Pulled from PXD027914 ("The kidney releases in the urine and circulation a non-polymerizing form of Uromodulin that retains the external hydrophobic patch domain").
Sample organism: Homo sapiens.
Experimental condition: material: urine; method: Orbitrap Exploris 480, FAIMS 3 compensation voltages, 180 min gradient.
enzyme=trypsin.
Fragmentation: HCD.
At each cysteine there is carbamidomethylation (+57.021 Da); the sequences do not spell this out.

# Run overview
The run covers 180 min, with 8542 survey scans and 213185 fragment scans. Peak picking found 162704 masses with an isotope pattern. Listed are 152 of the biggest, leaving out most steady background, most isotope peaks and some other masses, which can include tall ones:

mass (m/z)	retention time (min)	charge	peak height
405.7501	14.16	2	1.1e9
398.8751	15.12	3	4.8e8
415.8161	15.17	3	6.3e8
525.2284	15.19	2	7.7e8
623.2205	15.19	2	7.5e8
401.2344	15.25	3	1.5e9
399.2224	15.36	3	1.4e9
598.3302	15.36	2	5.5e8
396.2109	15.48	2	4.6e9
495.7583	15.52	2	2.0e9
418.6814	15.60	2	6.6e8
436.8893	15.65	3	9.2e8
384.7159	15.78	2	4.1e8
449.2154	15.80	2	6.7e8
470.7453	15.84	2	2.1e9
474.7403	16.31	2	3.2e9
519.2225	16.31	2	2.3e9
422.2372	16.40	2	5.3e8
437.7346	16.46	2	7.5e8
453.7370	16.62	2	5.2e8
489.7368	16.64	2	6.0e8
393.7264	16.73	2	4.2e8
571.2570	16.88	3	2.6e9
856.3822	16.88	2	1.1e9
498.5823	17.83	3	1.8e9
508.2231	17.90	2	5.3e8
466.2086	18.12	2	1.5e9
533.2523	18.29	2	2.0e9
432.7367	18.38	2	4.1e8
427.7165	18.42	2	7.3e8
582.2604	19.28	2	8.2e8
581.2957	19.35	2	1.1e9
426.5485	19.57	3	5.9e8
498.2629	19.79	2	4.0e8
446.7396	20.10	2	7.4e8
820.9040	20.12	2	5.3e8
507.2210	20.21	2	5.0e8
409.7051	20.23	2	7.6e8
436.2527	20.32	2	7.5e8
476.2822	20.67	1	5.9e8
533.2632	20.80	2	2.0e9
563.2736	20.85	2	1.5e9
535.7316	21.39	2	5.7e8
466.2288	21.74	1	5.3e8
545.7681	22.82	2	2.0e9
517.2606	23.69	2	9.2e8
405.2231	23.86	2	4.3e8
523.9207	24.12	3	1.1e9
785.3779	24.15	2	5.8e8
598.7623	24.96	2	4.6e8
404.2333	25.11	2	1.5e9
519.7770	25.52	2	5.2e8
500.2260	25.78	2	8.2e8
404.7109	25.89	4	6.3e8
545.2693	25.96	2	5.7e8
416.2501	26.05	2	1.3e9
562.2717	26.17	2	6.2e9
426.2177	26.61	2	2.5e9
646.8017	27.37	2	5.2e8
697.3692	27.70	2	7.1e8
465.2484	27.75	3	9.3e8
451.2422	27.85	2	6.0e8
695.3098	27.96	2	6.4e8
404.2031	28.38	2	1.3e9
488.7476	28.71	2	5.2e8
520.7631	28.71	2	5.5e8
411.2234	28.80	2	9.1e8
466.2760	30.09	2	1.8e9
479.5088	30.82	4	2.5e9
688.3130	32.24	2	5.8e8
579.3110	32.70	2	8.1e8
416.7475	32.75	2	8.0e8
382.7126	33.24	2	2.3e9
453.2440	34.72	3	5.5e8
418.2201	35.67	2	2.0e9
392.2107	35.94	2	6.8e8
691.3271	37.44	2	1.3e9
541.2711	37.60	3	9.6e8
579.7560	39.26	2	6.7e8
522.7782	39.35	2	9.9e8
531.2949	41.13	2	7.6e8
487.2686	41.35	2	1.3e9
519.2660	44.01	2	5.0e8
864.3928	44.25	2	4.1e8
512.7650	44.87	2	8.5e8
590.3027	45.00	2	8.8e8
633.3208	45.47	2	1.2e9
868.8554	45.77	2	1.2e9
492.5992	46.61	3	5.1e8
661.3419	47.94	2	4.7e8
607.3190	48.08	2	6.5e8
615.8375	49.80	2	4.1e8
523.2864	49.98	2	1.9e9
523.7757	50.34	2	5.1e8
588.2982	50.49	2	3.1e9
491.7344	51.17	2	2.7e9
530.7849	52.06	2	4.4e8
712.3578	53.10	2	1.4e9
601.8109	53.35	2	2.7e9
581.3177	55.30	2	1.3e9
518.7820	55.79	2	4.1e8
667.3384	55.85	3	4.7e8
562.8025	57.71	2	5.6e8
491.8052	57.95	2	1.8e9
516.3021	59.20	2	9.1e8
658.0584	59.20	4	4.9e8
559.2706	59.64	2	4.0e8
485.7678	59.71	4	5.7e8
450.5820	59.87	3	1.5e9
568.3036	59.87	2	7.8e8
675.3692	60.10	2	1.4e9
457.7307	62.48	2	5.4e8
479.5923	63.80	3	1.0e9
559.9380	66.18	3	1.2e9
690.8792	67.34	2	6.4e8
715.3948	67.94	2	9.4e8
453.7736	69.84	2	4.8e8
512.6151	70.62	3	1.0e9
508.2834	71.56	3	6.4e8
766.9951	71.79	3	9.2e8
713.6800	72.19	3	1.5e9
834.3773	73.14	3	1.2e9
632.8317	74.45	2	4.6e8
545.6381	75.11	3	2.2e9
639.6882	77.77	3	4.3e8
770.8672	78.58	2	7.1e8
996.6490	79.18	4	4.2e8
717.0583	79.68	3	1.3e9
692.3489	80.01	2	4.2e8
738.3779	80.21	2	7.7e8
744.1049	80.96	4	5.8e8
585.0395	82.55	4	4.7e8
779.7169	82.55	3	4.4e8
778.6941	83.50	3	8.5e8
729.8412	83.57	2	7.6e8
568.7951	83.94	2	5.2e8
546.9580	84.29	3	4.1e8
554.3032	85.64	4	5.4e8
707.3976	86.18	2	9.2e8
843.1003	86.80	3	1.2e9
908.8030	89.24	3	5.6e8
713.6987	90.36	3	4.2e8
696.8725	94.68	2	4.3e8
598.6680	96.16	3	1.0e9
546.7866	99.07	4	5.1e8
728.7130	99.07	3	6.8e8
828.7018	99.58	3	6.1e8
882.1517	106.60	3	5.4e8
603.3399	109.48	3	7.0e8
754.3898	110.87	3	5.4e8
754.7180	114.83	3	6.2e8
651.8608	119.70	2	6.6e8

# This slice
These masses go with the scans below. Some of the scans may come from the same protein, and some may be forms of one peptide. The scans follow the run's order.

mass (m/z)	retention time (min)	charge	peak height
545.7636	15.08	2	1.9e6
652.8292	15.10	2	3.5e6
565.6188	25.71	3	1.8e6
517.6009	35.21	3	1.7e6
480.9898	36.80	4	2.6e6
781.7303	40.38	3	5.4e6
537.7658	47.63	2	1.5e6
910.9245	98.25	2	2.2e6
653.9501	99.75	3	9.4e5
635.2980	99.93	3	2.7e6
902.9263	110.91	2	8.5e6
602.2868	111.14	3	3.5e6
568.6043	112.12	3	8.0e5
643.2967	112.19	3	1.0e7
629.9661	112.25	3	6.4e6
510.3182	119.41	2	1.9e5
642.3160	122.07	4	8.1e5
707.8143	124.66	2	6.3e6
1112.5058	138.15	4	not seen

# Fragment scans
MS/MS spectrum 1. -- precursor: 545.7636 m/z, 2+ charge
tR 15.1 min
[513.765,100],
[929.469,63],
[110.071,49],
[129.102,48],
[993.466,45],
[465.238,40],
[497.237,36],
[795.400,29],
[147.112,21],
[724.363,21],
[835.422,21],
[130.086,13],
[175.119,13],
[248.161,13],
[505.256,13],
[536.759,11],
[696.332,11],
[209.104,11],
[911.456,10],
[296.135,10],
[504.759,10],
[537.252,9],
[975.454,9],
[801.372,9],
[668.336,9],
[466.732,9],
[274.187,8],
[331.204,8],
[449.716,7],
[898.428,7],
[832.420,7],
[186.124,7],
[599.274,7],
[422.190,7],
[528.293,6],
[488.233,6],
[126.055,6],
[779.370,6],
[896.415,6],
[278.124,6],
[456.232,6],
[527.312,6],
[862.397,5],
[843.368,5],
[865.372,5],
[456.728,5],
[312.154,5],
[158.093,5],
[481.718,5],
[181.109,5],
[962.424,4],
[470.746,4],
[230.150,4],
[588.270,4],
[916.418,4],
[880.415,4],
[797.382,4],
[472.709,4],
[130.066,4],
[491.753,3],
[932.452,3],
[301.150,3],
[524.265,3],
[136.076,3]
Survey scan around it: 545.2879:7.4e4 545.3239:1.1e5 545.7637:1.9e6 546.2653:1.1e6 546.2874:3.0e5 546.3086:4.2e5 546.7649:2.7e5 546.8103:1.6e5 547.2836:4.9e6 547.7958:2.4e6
Match: PPSREEM(+15.99)TK (99%)
From: Immunoglobulin heavy constant gamma 2 (IGHG2, P01859) (or a close relative)
Matched peaks: 147.11 [y1] | 248.16 [y2] | 896.42 [y7] | 993.47 [y8] | 497.24 [y8++] | 696.33 [b6] | 843.37 [b7] | 422.19 [b7++] | 472.71 [b8++] | 129.10 [y1-H2O] | 130.09 [y1-NH3] | 230.15 [y2-H2O] | 832.42 [y7-CH4SO] | 929.47 [y8-CH4SO] | 975.45 [y8-H2O] | 465.24 [y8-CH4SO++] | 488.23 [y8-H2O++] | 779.37 [b7-CH4SO] | 880.42 [b8-CH4SO] | 668.34 [a6] | 513.77 [p-CH4SO++] | 536.76 [p-H2O++] | 537.25 [p-NH3++]

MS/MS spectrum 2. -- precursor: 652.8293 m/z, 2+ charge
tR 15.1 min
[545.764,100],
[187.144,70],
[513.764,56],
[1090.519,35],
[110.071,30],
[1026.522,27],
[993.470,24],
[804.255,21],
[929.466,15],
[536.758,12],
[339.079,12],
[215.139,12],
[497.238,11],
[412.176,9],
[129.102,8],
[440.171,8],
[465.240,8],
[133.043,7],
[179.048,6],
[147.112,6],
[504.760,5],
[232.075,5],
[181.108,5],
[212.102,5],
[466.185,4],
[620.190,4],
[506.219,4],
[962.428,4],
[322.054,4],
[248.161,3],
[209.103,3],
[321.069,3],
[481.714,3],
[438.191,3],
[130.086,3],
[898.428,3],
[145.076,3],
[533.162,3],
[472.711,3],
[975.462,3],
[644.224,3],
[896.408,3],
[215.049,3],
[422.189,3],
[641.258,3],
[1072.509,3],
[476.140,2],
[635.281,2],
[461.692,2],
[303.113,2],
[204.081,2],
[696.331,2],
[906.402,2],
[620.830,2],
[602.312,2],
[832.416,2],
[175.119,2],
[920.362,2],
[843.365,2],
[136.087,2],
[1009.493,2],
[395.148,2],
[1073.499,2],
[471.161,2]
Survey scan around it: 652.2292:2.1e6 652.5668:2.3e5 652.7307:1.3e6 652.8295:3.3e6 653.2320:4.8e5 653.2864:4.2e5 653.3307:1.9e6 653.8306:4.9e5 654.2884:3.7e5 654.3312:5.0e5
Relative to scan 1, the neutral mass is about 214.13 Da heavier. The two peak together, so the shorter may have broken off the longer in the ion source. Recurring here: scan 1's y1, y2, y7, y8 and y8++.
Match: TLPPSREEM(+15.99)TK (99%)
From: Immunoglobulin heavy constant gamma 2 (IGHG2, P01859) (or a close relative)
Matched peaks: 147.11 [y1] | 248.16 [y2] | 896.41 [y7] | 993.47 [y8] | 497.24 [y8++] | 1090.52 [y9] | 545.76 [y9++] | 602.31 [y10++] | 215.14 [b2] | 129.10 [y1-H2O] | 130.09 [y1-NH3] | 832.42 [y7-CH4SO] | 929.47 [y8-CH4SO] | 975.46 [y8-H2O] | 465.24 [y8-CH4SO++] | 1026.52 [y9-CH4SO] | 1072.51 [y9-H2O] | 1073.50 [y9-NH3] | 513.76 [y9-CH4SO++] | 536.76 [y9-H2O++] | 187.14 [a2] | 620.83 [p-CH4SO++] | 696.33 [PPSREE internal]

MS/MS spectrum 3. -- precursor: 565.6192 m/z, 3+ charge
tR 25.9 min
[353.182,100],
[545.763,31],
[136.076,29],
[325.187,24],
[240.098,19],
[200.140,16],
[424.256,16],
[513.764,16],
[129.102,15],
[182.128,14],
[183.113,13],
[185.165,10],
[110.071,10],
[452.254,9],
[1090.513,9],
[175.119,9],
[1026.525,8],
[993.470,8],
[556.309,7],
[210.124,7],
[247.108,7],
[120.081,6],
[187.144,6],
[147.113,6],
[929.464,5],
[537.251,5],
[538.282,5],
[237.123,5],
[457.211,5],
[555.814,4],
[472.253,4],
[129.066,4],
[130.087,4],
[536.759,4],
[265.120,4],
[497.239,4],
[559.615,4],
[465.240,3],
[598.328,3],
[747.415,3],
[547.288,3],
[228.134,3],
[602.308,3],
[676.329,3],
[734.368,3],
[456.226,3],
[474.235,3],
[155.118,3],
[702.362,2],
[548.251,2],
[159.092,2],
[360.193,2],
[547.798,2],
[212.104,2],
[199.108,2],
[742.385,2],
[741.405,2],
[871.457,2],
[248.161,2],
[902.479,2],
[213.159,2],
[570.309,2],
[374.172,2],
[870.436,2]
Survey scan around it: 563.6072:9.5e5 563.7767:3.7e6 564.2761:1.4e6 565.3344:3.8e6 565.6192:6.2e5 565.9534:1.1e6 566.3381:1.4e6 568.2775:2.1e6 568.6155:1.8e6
Relative to scan 2, the neutral mass is about 390.19 Da heavier. Shared peaks include that scan's y1, y2, y8, y8++, y9, y9++ and y10++.
Match: QVYTLPPSREEM(+15.99)TK (85%); alternatively QVYTLPP(+15.99)SREEMTK (5%)
From: Immunoglobulin heavy constant gamma 2 (IGHG2, P01859) (or a close relative)
Matched peaks (best match): 147.11 [y1] | 248.16 [y2] | 993.47 [y8] | 497.24 [y8++] | 1090.51 [y9] | 545.76 [y9++] | 602.31 [y10++] | 734.37 [y12++] | 228.13 [b2] | 129.10 [y1-H2O] | 130.09 [y1-NH3] | 929.46 [y8-CH4SO] | 465.24 [y8-CH4SO++] | 1026.53 [y9-CH4SO] | 513.76 [y9-CH4SO++] | 536.76 [y9-H2O++] | 537.25 [y9-NH3++] | 570.31 [y10-CH4SO++] | 702.36 [y12-CH4SO++] | 210.12 [b2-H2O] | 374.17 [b3-NH3] | 474.24 [b4-H2O] | 200.14 [a2] | 559.62 [p-H2O+++] | 136.08 [imm(Y)]

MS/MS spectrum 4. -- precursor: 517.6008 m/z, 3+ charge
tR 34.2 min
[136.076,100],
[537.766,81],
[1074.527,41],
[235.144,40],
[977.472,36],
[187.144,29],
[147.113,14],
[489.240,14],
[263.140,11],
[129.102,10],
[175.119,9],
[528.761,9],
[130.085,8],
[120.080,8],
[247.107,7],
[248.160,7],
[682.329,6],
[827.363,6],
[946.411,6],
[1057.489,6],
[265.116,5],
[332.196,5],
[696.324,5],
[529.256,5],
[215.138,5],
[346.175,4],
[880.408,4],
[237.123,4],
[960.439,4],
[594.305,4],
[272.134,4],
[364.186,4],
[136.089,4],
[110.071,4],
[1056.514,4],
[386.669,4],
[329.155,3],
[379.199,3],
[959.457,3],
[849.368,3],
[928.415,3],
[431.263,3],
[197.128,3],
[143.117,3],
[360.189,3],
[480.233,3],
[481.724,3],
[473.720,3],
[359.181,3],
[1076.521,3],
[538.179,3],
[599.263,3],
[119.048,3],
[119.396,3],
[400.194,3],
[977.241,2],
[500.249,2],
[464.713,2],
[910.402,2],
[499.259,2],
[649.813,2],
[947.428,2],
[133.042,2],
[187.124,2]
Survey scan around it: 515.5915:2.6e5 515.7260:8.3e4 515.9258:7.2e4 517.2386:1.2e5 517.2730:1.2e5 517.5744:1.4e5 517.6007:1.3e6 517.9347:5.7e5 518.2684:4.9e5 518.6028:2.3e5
Match: VYTLPPSREEMTK (99%)
From: Immunoglobulin heavy constant gamma 2 (IGHG2, P01859) (or a close relative)
Matched peaks: 147.11 [y1] | 248.16 [y2] | 379.20 [y3] | 880.41 [y7] | 977.47 [y8] | 489.24 [y8++] | 1074.53 [y9] | 537.77 [y9++] | 594.31 [y10++] | 263.14 [b2] | 364.19 [b3] | 129.10 [y1-H2O] | 130.09 [y1-NH3] | 959.46 [y8-H2O] | 960.44 [y8-NH3] | 480.23 [y8-H2O++] | 1056.51 [y9-H2O] | 1057.49 [y9-NH3] | 528.76 [y9-H2O++] | 529.26 [y9-NH3++] | 346.18 [b3-H2O] | 235.14 [a2] | 187.14 [TL-CO internal] | 197.13 [TL-H2O internal] | 215.14 [TL internal] | 237.12 [YT-CO internal] | 247.11 [YT-H2O internal] | 265.12 [YT internal] | 136.08 [imm(Y)]

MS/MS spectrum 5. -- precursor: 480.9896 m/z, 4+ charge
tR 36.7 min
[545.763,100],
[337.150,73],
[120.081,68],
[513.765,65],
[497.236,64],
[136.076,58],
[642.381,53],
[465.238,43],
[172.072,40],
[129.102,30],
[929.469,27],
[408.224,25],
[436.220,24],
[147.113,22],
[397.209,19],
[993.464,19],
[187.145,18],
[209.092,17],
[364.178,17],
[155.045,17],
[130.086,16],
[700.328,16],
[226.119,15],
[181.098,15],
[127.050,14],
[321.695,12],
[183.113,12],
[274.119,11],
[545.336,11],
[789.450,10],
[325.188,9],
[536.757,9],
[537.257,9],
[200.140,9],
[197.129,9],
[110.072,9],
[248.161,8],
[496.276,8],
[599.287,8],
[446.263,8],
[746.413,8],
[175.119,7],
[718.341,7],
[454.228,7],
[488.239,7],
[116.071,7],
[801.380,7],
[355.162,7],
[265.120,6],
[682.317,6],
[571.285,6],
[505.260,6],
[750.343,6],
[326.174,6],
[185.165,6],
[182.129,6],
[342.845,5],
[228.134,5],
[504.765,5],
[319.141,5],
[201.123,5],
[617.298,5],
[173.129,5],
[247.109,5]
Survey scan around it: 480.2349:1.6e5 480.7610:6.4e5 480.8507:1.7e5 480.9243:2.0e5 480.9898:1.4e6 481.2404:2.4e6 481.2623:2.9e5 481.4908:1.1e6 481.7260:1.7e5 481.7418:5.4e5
Relative to scan 3, this peptide measures about 226.09 Da heavier. The peaks in common include that scan's y1, y2, y8, y8++ and y9++. Moved by the same mass: that scan's b2 to 454.23 (b4 here).
Match: EPQVYTLPPSREEM(+15.99)TK (99%)
From: Immunoglobulin heavy constant gamma 2 (IGHG2, P01859) (or a close relative)
Matched peaks: 147.11 [y1] | 248.16 [y2] | 993.46 [y8] | 497.24 [y8++] | 545.76 [y9++] | 364.18 [y9+++] | 355.16 [b3] | 454.23 [b4] | 617.30 [b5] | 718.34 [b6] | 129.10 [y1-H2O] | 130.09 [y1-NH3] | 116.07 [y2-NH3++] | 929.47 [y8-CH4SO] | 465.24 [y8-CH4SO++] | 488.24 [y8-H2O++] | 513.77 [y9-CH4SO++] | 536.76 [y9-H2O++] | 537.26 [y9-NH3++] | 209.09 [b2-H2O] | 337.15 [b3-H2O] | 436.22 [b4-H2O] | 599.29 [b5-H2O] | 700.33 [b6-H2O] | 200.14 [QV-CO internal] | 226.12 [PQ internal] | 228.13 [QV internal] | 247.11 [YT-H2O internal] | 265.12 [YT internal] | 325.19 [PQV internal] | 136.08 [imm(Y)]

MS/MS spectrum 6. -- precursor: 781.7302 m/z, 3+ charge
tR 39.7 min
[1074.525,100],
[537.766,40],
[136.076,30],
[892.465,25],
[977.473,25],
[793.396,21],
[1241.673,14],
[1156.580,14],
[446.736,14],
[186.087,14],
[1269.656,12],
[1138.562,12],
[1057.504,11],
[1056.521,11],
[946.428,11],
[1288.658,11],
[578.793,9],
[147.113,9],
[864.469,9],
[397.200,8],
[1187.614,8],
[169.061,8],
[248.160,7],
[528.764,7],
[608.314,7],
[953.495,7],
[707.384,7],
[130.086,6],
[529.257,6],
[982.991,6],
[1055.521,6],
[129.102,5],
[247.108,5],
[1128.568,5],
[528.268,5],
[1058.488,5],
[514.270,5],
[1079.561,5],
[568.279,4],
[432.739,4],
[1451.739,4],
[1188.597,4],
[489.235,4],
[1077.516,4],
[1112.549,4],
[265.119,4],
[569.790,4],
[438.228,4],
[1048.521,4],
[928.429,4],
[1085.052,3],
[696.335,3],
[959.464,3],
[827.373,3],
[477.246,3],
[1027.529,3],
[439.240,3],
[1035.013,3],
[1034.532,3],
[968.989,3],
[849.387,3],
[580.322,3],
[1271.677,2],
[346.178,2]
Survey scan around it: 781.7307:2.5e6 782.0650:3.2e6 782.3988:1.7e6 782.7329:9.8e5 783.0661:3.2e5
Compared with scan 4, the neutral mass is about 792.39 Da heavier. Shared peaks include scan 4's y1, y2, y8, y8++, y9 and y9++. Shifted by that mass: that scan's b2 to 1055.52 (b9 here), b3 to 1156.58 (b10 here).
Match: GQPREPQVYTLPPSREEMTK (99%)
From: Immunoglobulin heavy constant gamma 2 (IGHG2, P01859) (or a close relative)
Matched peaks: 147.11 [y1] | 248.16 [y2] | 977.47 [y8] | 489.24 [y8++] | 1074.53 [y9] | 537.77 [y9++] | 1187.61 [y10] | 1288.66 [y11] | 1451.74 [y12] | 1079.56 [y18++] | 186.09 [b2] | 439.24 [b4] | 568.28 [b5] | 793.40 [b7] | 397.20 [b7++] | 892.47 [b8] | 446.74 [b8++] | 1055.52 [b9] | 528.27 [b9++] | 1156.58 [b10] | 578.79 [b10++] | 1269.66 [b11] | 982.99 [b17++] | 1048.52 [b18++] | 129.10 [y1-H2O] | 130.09 [y1-NH3] | 959.46 [y8-H2O] | 1056.52 [y9-H2O] | 1057.50 [y9-NH3] | 528.76 [y9-H2O++] | 529.26 [y9-NH3++] | 169.06 [b2-NH3] | 438.23 [b8-NH3++] | 1138.56 [b10-H2O] | 569.79 [b10-H2O++] | 864.47 [a8] | 1027.53 [a9] | 1241.67 [a11] | 247.11 [YT-H2O internal] | 265.12 [YT internal] | 608.31 [PREPQ internal] | 696.34 [PPSREE internal] | 707.38 [PREPQV internal] | 136.08 [imm(Y)]

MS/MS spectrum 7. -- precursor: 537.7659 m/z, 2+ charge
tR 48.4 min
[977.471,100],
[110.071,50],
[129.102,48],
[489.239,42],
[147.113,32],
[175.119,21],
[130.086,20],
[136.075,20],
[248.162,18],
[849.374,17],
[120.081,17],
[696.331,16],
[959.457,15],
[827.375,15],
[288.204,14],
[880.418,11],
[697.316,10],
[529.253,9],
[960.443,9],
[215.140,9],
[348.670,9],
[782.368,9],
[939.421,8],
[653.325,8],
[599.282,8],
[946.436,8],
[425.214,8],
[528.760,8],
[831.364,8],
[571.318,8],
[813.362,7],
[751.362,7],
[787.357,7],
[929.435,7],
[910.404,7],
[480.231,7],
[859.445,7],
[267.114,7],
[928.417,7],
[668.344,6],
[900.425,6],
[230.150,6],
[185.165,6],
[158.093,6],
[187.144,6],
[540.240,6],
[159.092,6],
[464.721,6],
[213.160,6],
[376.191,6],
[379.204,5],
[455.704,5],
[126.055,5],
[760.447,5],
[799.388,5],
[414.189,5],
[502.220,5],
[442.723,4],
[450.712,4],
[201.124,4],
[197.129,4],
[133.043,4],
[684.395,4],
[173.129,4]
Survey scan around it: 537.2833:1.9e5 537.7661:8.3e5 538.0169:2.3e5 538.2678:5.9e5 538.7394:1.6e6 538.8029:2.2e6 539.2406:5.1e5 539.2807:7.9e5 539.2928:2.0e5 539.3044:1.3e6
Against scan 1, this peptide measures about 16.00 Da lighter. The peaks in common include that scan's b6, y1 and y2. Moved by the same mass, divided by the ion's charge: scan 1's b7 to 827.38, b7++ to 414.19, y7 to 880.42, y8 to 977.47, y8++ to 489.24.
Match: PPSREEMTK (99%)
From: Immunoglobulin heavy constant gamma 2 (IGHG2, P01859) (or a close relative)
Matched peaks: 147.11 [y1] | 248.16 [y2] | 379.20 [y3] | 880.42 [y7] | 977.47 [y8] | 489.24 [y8++] | 696.33 [b6] | 348.67 [b6++] | 827.38 [b7] | 414.19 [b7++] | 928.42 [b8] | 129.10 [y1-H2O] | 130.09 [y1-NH3] | 230.15 [y2-H2O] | 959.46 [y8-H2O] | 960.44 [y8-NH3] | 480.23 [y8-H2O++] | 910.40 [b8-H2O] | 455.70 [b8-H2O++] | 900.43 [a8] | 528.76 [p-H2O++] | 529.25 [p-NH3++] | 599.28 [PSREE internal]

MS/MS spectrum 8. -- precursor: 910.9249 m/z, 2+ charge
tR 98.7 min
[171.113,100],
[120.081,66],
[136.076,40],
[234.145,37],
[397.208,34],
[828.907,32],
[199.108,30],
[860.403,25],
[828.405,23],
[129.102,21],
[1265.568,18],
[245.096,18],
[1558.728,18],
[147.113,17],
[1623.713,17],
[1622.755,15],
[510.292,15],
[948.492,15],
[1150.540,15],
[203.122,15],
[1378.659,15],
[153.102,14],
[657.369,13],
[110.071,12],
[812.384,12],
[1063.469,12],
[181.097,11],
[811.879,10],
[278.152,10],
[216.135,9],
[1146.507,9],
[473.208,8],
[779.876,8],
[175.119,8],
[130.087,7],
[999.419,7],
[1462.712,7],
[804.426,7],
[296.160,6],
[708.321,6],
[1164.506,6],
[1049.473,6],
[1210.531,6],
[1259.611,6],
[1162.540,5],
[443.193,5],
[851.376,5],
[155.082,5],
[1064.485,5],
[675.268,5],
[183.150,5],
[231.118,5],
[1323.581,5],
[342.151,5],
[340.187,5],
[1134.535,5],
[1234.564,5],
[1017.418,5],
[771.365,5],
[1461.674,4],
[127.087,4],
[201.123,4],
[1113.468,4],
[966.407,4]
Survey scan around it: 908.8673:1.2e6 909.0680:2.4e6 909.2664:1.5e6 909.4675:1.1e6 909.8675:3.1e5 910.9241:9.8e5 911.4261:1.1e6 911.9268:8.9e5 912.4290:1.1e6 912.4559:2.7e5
Match: TPPM(+15.99)LDSDGSFFLYSK (98%)
From: Immunoglobulin heavy constant gamma 2 (IGHG2, P01859) (or a close relative)
Matched peaks: 147.11 [y1] | 234.15 [y2] | 397.21 [y3] | 510.29 [y4] | 657.37 [y5] | 804.43 [y6] | 948.49 [y8] | 1150.54 [y10] | 1265.57 [y11] | 1378.66 [y12] | 1622.76 [y14] | 811.88 [y14++] | 860.40 [y15++] | 199.11 [b2] | 296.16 [b3] | 443.19 [b4] | 1017.42 [b10] | 129.10 [y1-H2O] | 130.09 [y1-NH3] | 216.14 [y2-H2O] | 779.88 [y14-CH4SO++] | 828.41 [y15-CH4SO++] | 181.10 [b2-H2O] | 278.15 [b3-H2O] | 999.42 [b10-H2O] | 171.11 [a2] | 245.10 [PM(+15.99) internal] | 342.15 [PPM(+15.99) internal] | 473.21 [PM(+15.99)LD internal] | 675.27 [PM(+15.99)LDSD internal] | 120.08 [imm(F)] | 136.08 [imm(Y)] | 812.38 [y14++ 13C] | 828.91 [y15-CH4SO++ 13C]

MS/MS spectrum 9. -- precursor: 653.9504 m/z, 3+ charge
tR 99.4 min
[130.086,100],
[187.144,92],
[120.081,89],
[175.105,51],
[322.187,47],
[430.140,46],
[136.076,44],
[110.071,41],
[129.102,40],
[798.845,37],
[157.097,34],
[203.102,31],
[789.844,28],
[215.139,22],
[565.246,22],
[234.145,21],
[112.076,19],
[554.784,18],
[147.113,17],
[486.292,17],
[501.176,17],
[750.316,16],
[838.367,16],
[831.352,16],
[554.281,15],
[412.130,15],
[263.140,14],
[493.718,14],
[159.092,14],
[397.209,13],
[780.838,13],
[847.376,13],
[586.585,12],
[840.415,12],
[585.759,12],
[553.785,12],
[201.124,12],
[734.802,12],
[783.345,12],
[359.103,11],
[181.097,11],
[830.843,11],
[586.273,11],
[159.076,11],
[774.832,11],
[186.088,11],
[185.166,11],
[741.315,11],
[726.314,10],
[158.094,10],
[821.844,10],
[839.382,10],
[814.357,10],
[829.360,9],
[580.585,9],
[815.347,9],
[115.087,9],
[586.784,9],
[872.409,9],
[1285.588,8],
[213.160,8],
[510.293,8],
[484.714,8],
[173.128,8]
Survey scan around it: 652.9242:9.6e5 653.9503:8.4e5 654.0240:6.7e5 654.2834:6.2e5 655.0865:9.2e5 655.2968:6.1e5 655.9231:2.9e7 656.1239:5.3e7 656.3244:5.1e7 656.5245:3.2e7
Match: TTPPM(+15.99)LDSDGSFFLYSK with a calcium ion in place of two protons (+37.947 Da) (unlocalised) (35%)
From: Immunoglobulin heavy constant gamma 2 (IGHG2, P01859) (or a close relative), if the peptide is right
Matched peaks: 147.11 [y1] | 234.15 [y2] | 510.29 [y4] | 830.84 [y14++] | 586.59 [y15+++] | 203.10 [b2] | 397.21 [b4] | 129.10 [y1-H2O] | 130.09 [y1-NH3] | 798.85 [y14-CH4SO++] | 821.84 [y14-H2O++] | 175.11 [a2] | 120.08 [imm(F)] | 136.08 [imm(Y)] | 831.35 [y14++ 13C]

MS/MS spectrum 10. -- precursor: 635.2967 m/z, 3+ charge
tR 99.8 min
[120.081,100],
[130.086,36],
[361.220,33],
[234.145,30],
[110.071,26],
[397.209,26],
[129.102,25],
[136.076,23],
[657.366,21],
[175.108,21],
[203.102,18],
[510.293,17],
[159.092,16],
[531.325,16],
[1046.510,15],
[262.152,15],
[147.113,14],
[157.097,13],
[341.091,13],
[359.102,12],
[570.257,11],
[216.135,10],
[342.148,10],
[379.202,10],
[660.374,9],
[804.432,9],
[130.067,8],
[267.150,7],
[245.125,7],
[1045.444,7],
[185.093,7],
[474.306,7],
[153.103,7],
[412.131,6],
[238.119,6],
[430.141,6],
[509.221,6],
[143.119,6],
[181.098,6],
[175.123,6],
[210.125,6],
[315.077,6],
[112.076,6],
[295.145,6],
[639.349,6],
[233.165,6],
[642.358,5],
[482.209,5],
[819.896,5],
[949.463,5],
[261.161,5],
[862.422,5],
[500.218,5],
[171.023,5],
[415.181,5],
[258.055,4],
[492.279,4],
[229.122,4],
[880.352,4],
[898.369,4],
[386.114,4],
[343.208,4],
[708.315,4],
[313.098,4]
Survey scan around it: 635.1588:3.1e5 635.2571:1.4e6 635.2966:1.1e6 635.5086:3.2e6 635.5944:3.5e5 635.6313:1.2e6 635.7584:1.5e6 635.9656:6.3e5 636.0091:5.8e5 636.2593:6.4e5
Match: TTPPM(+15.99)LDSDGS(-18.01)FFLYSK (25%); alternatively TTPPM(+15.99)LDS(-18.01)DGSFFLYSK (25%); alternatively TTPPM(+15.99)LD(-18.01)SDGSFFLYSK (20%); alternatively TTPPM(+15.99)LDSD(-18.01)GSFFLYSK (20%)
From: Immunoglobulin heavy constant gamma 2 (IGHG2, P01859) (or a close relative)
Matched peaks (best match): 147.11 [y1] | 234.15 [y2] | 510.29 [y4] | 657.37 [y5] | 804.43 [y6] | 203.10 [b2] | 397.21 [b4] | 129.10 [y1-H2O] | 130.09 [y1-NH3] | 216.14 [y2-H2O] | 492.28 [y4-H2O] | 639.35 [y5-H2O] | 185.09 [b2-H2O] | 379.20 [b4-H2O] | 175.11 [a2] | 233.17 [FL-CO internal] | 261.16 [FL internal] | 267.15 [FF-CO internal] | 295.15 [FF internal] | 342.15 [PPM(+15.99) internal] | 570.26 [PPM(+15.99)LD internal] | 120.08 [imm(F)] | 136.08 [imm(Y)]

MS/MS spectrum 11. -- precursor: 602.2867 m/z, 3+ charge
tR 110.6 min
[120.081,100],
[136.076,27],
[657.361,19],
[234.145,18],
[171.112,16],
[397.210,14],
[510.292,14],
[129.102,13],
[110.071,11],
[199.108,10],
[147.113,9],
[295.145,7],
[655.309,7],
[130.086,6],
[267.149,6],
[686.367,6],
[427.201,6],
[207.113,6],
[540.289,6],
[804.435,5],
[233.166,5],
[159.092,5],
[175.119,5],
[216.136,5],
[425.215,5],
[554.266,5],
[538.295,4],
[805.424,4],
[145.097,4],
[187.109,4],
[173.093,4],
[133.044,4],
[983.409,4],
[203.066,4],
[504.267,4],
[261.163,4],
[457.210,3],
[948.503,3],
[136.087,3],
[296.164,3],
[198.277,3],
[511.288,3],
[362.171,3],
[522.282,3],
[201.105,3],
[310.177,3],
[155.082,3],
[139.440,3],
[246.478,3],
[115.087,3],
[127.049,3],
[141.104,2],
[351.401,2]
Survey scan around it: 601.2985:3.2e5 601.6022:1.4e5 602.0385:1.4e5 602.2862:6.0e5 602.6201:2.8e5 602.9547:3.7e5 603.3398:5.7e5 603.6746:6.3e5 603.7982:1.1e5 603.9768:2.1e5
Relative to scan 8, this peptide measures about 16.00 Da lighter. The peaks in common include scan 8's b2, b3, y1, y2, y3, y4, y5 and y6. Moved by the same mass: that scan's b4 to 427.20.
Match: TPPMLDSDGSFFLYSK (99%)
From: Immunoglobulin heavy constant gamma 2 (IGHG2, P01859) (or a close relative)
Matched peaks: 147.11 [y1] | 234.15 [y2] | 397.21 [y3] | 510.29 [y4] | 657.36 [y5] | 804.44 [y6] | 199.11 [b2] | 296.16 [b3] | 427.20 [b4] | 540.29 [b5] | 655.31 [b6] | 129.10 [y1-H2O] | 130.09 [y1-NH3] | 216.14 [y2-H2O] | 522.28 [b5-H2O] | 983.41 [b10-H2O] | 171.11 [a2] | 203.07 [DS internal] | 267.15 [FF-CO internal] | 295.15 [FF internal] | 457.21 [PMLD internal] | 554.27 [PPMLD internal] | 120.08 [imm(F)] | 136.08 [imm(Y)]

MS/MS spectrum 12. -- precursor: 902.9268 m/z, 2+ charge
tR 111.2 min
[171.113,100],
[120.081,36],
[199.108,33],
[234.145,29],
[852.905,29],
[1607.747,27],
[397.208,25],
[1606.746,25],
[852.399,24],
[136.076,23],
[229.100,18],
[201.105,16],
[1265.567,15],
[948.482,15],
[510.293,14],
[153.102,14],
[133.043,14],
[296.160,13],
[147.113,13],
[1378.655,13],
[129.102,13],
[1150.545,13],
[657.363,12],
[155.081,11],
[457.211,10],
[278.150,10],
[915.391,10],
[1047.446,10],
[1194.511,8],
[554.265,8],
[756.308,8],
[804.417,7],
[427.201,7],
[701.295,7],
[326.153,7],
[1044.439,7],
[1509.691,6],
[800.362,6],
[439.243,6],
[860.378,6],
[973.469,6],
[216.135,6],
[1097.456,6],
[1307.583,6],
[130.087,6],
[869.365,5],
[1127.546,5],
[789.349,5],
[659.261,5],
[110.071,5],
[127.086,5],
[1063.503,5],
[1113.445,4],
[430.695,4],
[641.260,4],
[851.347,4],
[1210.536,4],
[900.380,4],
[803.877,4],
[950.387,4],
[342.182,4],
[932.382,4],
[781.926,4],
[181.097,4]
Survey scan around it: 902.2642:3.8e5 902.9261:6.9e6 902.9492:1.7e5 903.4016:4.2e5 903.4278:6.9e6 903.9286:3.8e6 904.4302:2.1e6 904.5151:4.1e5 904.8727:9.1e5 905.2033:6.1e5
Same neutral mass as scan 11, in a different charge state. Shared peaks include scan 11's b2, b3, b4, y1, y2, y3, y4 and y5.
Match: TPPMLDSDGSFFLYSK (99%)
From: Immunoglobulin heavy constant gamma 2 (IGHG2, P01859) (or a close relative)
Matched peaks: 147.11 [y1] | 234.15 [y2] | 397.21 [y3] | 510.29 [y4] | 657.36 [y5] | 948.48 [y8] | 1063.50 [y9] | 1150.55 [y10] | 1265.57 [y11] | 1378.66 [y12] | 1509.69 [y13] | 1606.75 [y14] | 803.88 [y14++] | 852.40 [y15++] | 199.11 [b2] | 296.16 [b3] | 427.20 [b4] | 129.10 [y1-H2O] | 130.09 [y1-NH3] | 216.14 [y2-H2O] | 181.10 [b2-H2O] | 278.15 [b3-H2O] | 171.11 [a2] | 201.11 [PM-CO internal] | 229.10 [PM internal] | 326.15 [PPM internal] | 342.18 [PML internal] | 457.21 [PMLD internal] | 554.27 [PPMLD internal] | 120.08 [imm(F)] | 136.08 [imm(Y)] | 852.91 [y15++ 13C] | 1607.75 [y14 13C]

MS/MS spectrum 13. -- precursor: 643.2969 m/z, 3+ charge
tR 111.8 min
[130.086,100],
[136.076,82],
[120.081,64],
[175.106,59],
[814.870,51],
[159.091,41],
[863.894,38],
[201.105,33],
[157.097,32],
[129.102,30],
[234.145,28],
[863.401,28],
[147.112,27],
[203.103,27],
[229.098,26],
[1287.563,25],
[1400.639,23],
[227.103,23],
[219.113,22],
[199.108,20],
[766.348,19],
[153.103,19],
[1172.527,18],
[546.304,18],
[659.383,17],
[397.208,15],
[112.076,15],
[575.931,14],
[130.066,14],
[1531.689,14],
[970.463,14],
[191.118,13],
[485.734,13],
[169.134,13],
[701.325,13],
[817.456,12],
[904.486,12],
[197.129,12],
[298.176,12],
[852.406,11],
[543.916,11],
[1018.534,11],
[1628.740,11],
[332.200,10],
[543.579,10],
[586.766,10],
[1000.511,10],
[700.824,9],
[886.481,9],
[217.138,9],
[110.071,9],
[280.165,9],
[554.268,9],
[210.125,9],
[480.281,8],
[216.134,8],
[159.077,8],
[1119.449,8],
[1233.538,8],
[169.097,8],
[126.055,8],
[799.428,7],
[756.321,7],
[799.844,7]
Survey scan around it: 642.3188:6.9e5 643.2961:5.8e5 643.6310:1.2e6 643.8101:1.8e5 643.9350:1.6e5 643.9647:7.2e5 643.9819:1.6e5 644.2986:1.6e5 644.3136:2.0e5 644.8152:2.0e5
Match: no reliable match

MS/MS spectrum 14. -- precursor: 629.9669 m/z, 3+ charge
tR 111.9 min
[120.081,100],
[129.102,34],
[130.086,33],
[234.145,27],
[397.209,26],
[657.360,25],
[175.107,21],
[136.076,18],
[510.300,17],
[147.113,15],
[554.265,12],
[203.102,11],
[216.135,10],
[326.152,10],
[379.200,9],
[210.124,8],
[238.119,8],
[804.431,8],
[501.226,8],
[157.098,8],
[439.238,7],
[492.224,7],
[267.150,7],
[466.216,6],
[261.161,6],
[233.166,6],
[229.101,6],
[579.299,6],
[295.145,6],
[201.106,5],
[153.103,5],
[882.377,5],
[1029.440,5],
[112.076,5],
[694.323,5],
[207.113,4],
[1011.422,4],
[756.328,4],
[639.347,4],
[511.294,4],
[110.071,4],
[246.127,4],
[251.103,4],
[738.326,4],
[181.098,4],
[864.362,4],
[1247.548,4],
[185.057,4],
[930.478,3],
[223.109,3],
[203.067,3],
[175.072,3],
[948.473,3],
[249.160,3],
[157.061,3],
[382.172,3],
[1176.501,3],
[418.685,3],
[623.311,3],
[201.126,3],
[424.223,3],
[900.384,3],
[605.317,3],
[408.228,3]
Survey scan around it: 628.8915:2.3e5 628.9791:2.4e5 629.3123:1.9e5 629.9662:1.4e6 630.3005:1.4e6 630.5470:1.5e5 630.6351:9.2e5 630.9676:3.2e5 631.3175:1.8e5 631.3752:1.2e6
Match: unidentified

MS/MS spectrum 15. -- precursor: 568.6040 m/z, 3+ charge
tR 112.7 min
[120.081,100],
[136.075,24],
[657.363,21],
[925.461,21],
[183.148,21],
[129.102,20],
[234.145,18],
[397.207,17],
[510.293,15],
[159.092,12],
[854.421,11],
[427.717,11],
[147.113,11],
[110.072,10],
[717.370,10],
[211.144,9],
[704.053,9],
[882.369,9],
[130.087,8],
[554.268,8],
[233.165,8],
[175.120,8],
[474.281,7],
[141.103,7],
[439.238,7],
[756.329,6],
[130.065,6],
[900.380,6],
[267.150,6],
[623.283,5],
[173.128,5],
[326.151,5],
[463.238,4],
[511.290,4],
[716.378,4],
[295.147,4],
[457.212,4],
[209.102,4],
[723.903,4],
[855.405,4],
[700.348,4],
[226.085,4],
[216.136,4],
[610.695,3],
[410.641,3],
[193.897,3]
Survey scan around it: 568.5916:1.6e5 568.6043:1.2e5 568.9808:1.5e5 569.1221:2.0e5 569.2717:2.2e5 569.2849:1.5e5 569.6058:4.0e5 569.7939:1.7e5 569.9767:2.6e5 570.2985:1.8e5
Relative to scan 11, this peptide measures about 101.05 Da lighter. The peaks in common include that scan's y1, y2, y3, y4 and y5. Shifted by that mass: scan 11's b4 to 326.15 (b3 here), b5 to 439.24 (b4 here), b6 to 554.27 (b5 here).
Match: PPMLDSDGSFFLYSK (99%)
From: Immunoglobulin heavy constant gamma 2 (IGHG2, P01859) (or a close relative)
Matched peaks: 147.11 [y1] | 234.15 [y2] | 397.21 [y3] | 510.29 [y4] | 657.36 [y5] | 326.15 [b3] | 439.24 [b4] | 554.27 [b5] | 756.33 [b7] | 900.38 [b9] | 129.10 [y1-H2O] | 130.09 [y1-NH3] | 216.14 [y2-H2O] | 623.28 [b6-H2O] | 882.37 [b9-H2O] | 267.15 [FF-CO internal] | 295.15 [FF internal] | 457.21 [PMLD internal] | 120.08 [imm(F)] | 136.08 [imm(Y)]

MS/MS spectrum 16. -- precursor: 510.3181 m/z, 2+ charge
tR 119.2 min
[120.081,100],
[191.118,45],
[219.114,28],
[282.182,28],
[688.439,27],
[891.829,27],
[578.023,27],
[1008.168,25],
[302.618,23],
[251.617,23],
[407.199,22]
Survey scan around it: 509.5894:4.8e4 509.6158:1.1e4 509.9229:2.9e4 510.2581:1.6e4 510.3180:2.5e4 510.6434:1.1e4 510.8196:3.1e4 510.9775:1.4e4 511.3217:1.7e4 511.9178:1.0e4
Match: FALPALLFK (70%)
From: Lysosomal cholesterol signaling protein (GPR155, Q7Z3F1), if the peptide is right
Matched peaks: 688.44 [y6] | 219.11 [b2] | 191.12 [a2] | 282.18 [ALP internal] | 120.08 [imm(F)]

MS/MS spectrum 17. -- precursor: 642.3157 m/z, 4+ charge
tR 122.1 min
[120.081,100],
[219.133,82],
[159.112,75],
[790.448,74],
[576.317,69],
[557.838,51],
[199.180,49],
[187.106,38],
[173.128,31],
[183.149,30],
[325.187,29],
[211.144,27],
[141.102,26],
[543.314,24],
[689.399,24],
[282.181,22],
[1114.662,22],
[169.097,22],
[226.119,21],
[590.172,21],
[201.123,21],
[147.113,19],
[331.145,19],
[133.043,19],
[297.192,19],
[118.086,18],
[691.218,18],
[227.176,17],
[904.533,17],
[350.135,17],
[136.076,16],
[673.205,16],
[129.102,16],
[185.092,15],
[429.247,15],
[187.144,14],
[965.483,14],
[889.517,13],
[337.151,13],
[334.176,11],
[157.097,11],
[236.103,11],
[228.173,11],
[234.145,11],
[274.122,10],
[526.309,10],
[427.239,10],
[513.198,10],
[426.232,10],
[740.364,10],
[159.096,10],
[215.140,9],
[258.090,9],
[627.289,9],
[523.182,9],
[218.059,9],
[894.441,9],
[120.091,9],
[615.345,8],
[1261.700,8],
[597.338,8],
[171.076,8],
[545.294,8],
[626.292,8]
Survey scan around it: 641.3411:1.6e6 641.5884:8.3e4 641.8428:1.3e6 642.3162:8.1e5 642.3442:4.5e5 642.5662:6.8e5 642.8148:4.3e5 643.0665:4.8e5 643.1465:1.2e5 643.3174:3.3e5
Match: SVFPLAPCCGDTPSSTVTLGCLVK (90%)
Matched peaks: 147.11 [y1] | 576.32 [y5] | 689.40 [y6] | 790.45 [y7] | 889.52 [y8] | 187.11 [b2] | 334.18 [b3] | 615.35 [b6] | 129.10 [y1-H2O] | 169.10 [b2-H2O] | 597.34 [b6-H2O] | 159.11 [a2] | 282.18 [PLA internal] | 331.15 [LGC internal] | 429.25 [FPLA internal] | 590.17 [PCCGD internal] | 691.22 [PCCGDT internal] | 120.08 [imm(F)] | 133.04 [imm(C(cam))]

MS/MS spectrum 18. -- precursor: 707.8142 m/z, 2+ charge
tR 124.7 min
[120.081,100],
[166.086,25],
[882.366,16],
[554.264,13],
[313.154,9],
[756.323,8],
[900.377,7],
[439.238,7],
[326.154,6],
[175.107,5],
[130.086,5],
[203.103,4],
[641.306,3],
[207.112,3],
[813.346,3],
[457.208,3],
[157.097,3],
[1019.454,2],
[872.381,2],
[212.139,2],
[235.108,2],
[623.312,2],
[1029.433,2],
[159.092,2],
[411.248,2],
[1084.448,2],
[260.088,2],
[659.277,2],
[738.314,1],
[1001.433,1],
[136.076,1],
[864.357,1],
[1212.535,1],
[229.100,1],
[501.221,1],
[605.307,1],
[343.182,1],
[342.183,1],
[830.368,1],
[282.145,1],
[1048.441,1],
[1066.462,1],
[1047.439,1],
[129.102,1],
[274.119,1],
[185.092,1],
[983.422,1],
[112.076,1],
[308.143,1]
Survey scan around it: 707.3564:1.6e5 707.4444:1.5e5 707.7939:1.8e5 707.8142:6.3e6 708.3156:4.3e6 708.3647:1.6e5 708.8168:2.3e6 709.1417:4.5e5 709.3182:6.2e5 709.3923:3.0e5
Match: TTPPMLDSDGSFF (80%)
From: Immunoglobulin heavy constant gamma 2 (IGHG2, P01859) (or a close relative), if the peptide is right
Matched peaks: 166.09 [y1] | 313.15 [y2] | 457.21 [y4] | 1212.54 [y11] | 203.10 [b2] | 185.09 [b2-H2O] | 282.15 [b3-H2O] | 175.11 [a2] | 207.11 [SF-CO internal] | 229.10 [PM internal] | 235.11 [SF internal] | 260.09 [SDG internal] | 326.15 [PPM internal] | 342.18 [PML internal] | 439.24 [PPML internal] | 554.26 [PPMLD internal] | 120.08 [imm(F)]

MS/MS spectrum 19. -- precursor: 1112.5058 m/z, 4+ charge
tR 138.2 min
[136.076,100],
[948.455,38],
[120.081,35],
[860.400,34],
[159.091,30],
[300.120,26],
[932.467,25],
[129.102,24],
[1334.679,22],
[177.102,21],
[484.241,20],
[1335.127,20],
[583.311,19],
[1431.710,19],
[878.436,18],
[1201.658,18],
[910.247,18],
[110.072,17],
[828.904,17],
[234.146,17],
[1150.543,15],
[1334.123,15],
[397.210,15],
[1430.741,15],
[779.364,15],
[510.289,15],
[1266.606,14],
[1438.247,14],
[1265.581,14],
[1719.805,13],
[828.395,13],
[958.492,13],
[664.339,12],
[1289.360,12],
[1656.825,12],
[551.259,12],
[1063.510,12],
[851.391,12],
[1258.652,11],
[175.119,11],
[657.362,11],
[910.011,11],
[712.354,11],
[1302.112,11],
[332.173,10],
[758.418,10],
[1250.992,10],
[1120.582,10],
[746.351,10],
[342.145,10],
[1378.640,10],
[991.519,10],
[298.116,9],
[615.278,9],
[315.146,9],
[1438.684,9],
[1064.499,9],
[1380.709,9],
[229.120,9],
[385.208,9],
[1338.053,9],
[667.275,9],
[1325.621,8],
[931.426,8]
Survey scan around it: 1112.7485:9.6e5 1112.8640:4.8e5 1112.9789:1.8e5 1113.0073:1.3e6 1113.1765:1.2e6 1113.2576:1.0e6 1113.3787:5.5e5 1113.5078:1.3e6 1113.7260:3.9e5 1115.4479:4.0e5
Relative to scan 12, this peptide measures about 2642.16 Da heavier. Recurring here: scan 12's y2, y3, y4, y5, y9, y10, y11 and y12.
Match: GFYPSDISVEWESNGQPENNYKTTPPMLDSDGSFFLYSK (60%)
From: Immunoglobulin heavy constant gamma 2 (IGHG2, P01859), if the peptide is right
Matched peaks: 234.15 [y2] | 397.21 [y3] | 510.29 [y4] | 657.36 [y5] | 1063.51 [y9] | 1150.54 [y10] | 1265.58 [y11] | 1378.64 [y12] | 667.28 [b6] | 129.10 [y1-H2O] | 746.35 [y13-H2O++] | 948.46 [b9-H2O] | 177.10 [a2] | 300.12 [PSD internal] | 120.08 [imm(F)] | 136.08 [imm(Y)] | 159.09 [imm(W)]

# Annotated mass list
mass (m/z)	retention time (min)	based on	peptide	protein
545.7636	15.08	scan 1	PPSREEM(+15.99)TK	IGHG2 (or a close relative)
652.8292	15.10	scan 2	TLPPSREEM(+15.99)TK	IGHG2 (or a close relative)
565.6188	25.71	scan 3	QVYTLPPSREEM(+15.99)TK (site uncertain)	IGHG2 (or a close relative)
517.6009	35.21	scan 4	VYTLPPSREEMTK	IGHG2 (or a close relative)
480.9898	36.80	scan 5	EPQVYTLPPSREEM(+15.99)TK	IGHG2 (or a close relative)
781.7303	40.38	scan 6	GQPREPQVYTLPPSREEMTK	IGHG2 (or a close relative)
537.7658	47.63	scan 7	PPSREEMTK	IGHG2 (or a close relative)
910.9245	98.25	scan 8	TPPM(+15.99)LDSDGSFFLYSK	IGHG2 (or a close relative)
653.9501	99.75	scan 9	TTPPM(+15.99)LDSDGSFFLYSK plus a calcium ion in place of two protons (+37.947 Da), site not determined (only a guess)	IGHG2 (or a close relative), if the peptide is right
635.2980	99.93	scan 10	TTPPM(+15.99)LDSDGS(-18.01)FFLYSK (site uncertain)	IGHG2 (or a close relative)
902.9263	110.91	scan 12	TPPMLDSDGSFFLYSK	IGHG2 (or a close relative)
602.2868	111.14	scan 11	TPPMLDSDGSFFLYSK	IGHG2 (or a close relative)
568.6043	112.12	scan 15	PPMLDSDGSFFLYSK	IGHG2 (or a close relative)
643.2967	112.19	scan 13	no label	-
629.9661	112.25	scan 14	no label	-
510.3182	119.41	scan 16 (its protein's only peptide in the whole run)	FALPALLFK (uncertain)	GPR155, if the peptide is right (rests on one peptide)
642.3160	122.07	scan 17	SVFPLAPCCGDTPSSTVTLGCLVK	-
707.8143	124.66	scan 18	TTPPMLDSDGSFF (uncertain)	IGHG2 (or a close relative), if the peptide is right
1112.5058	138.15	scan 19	GFYPSDISVEWESNGQPENNYKTTPPMLDSDGSFFLYSK (uncertain)	IGHG2, if the peptide is right

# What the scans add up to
- Scans 1, 2, 3, 4, 5, 6, 7, 8, 10, 11, 12 and 15: 9 peptides of Immunoglobulin heavy constant gamma 2 (IGHG2, P01859). These scans cover residues 220-239 and 272-288 of its 395 residues. Each could also come from a close relative. Scans 9, 18 and 19 may belong here too.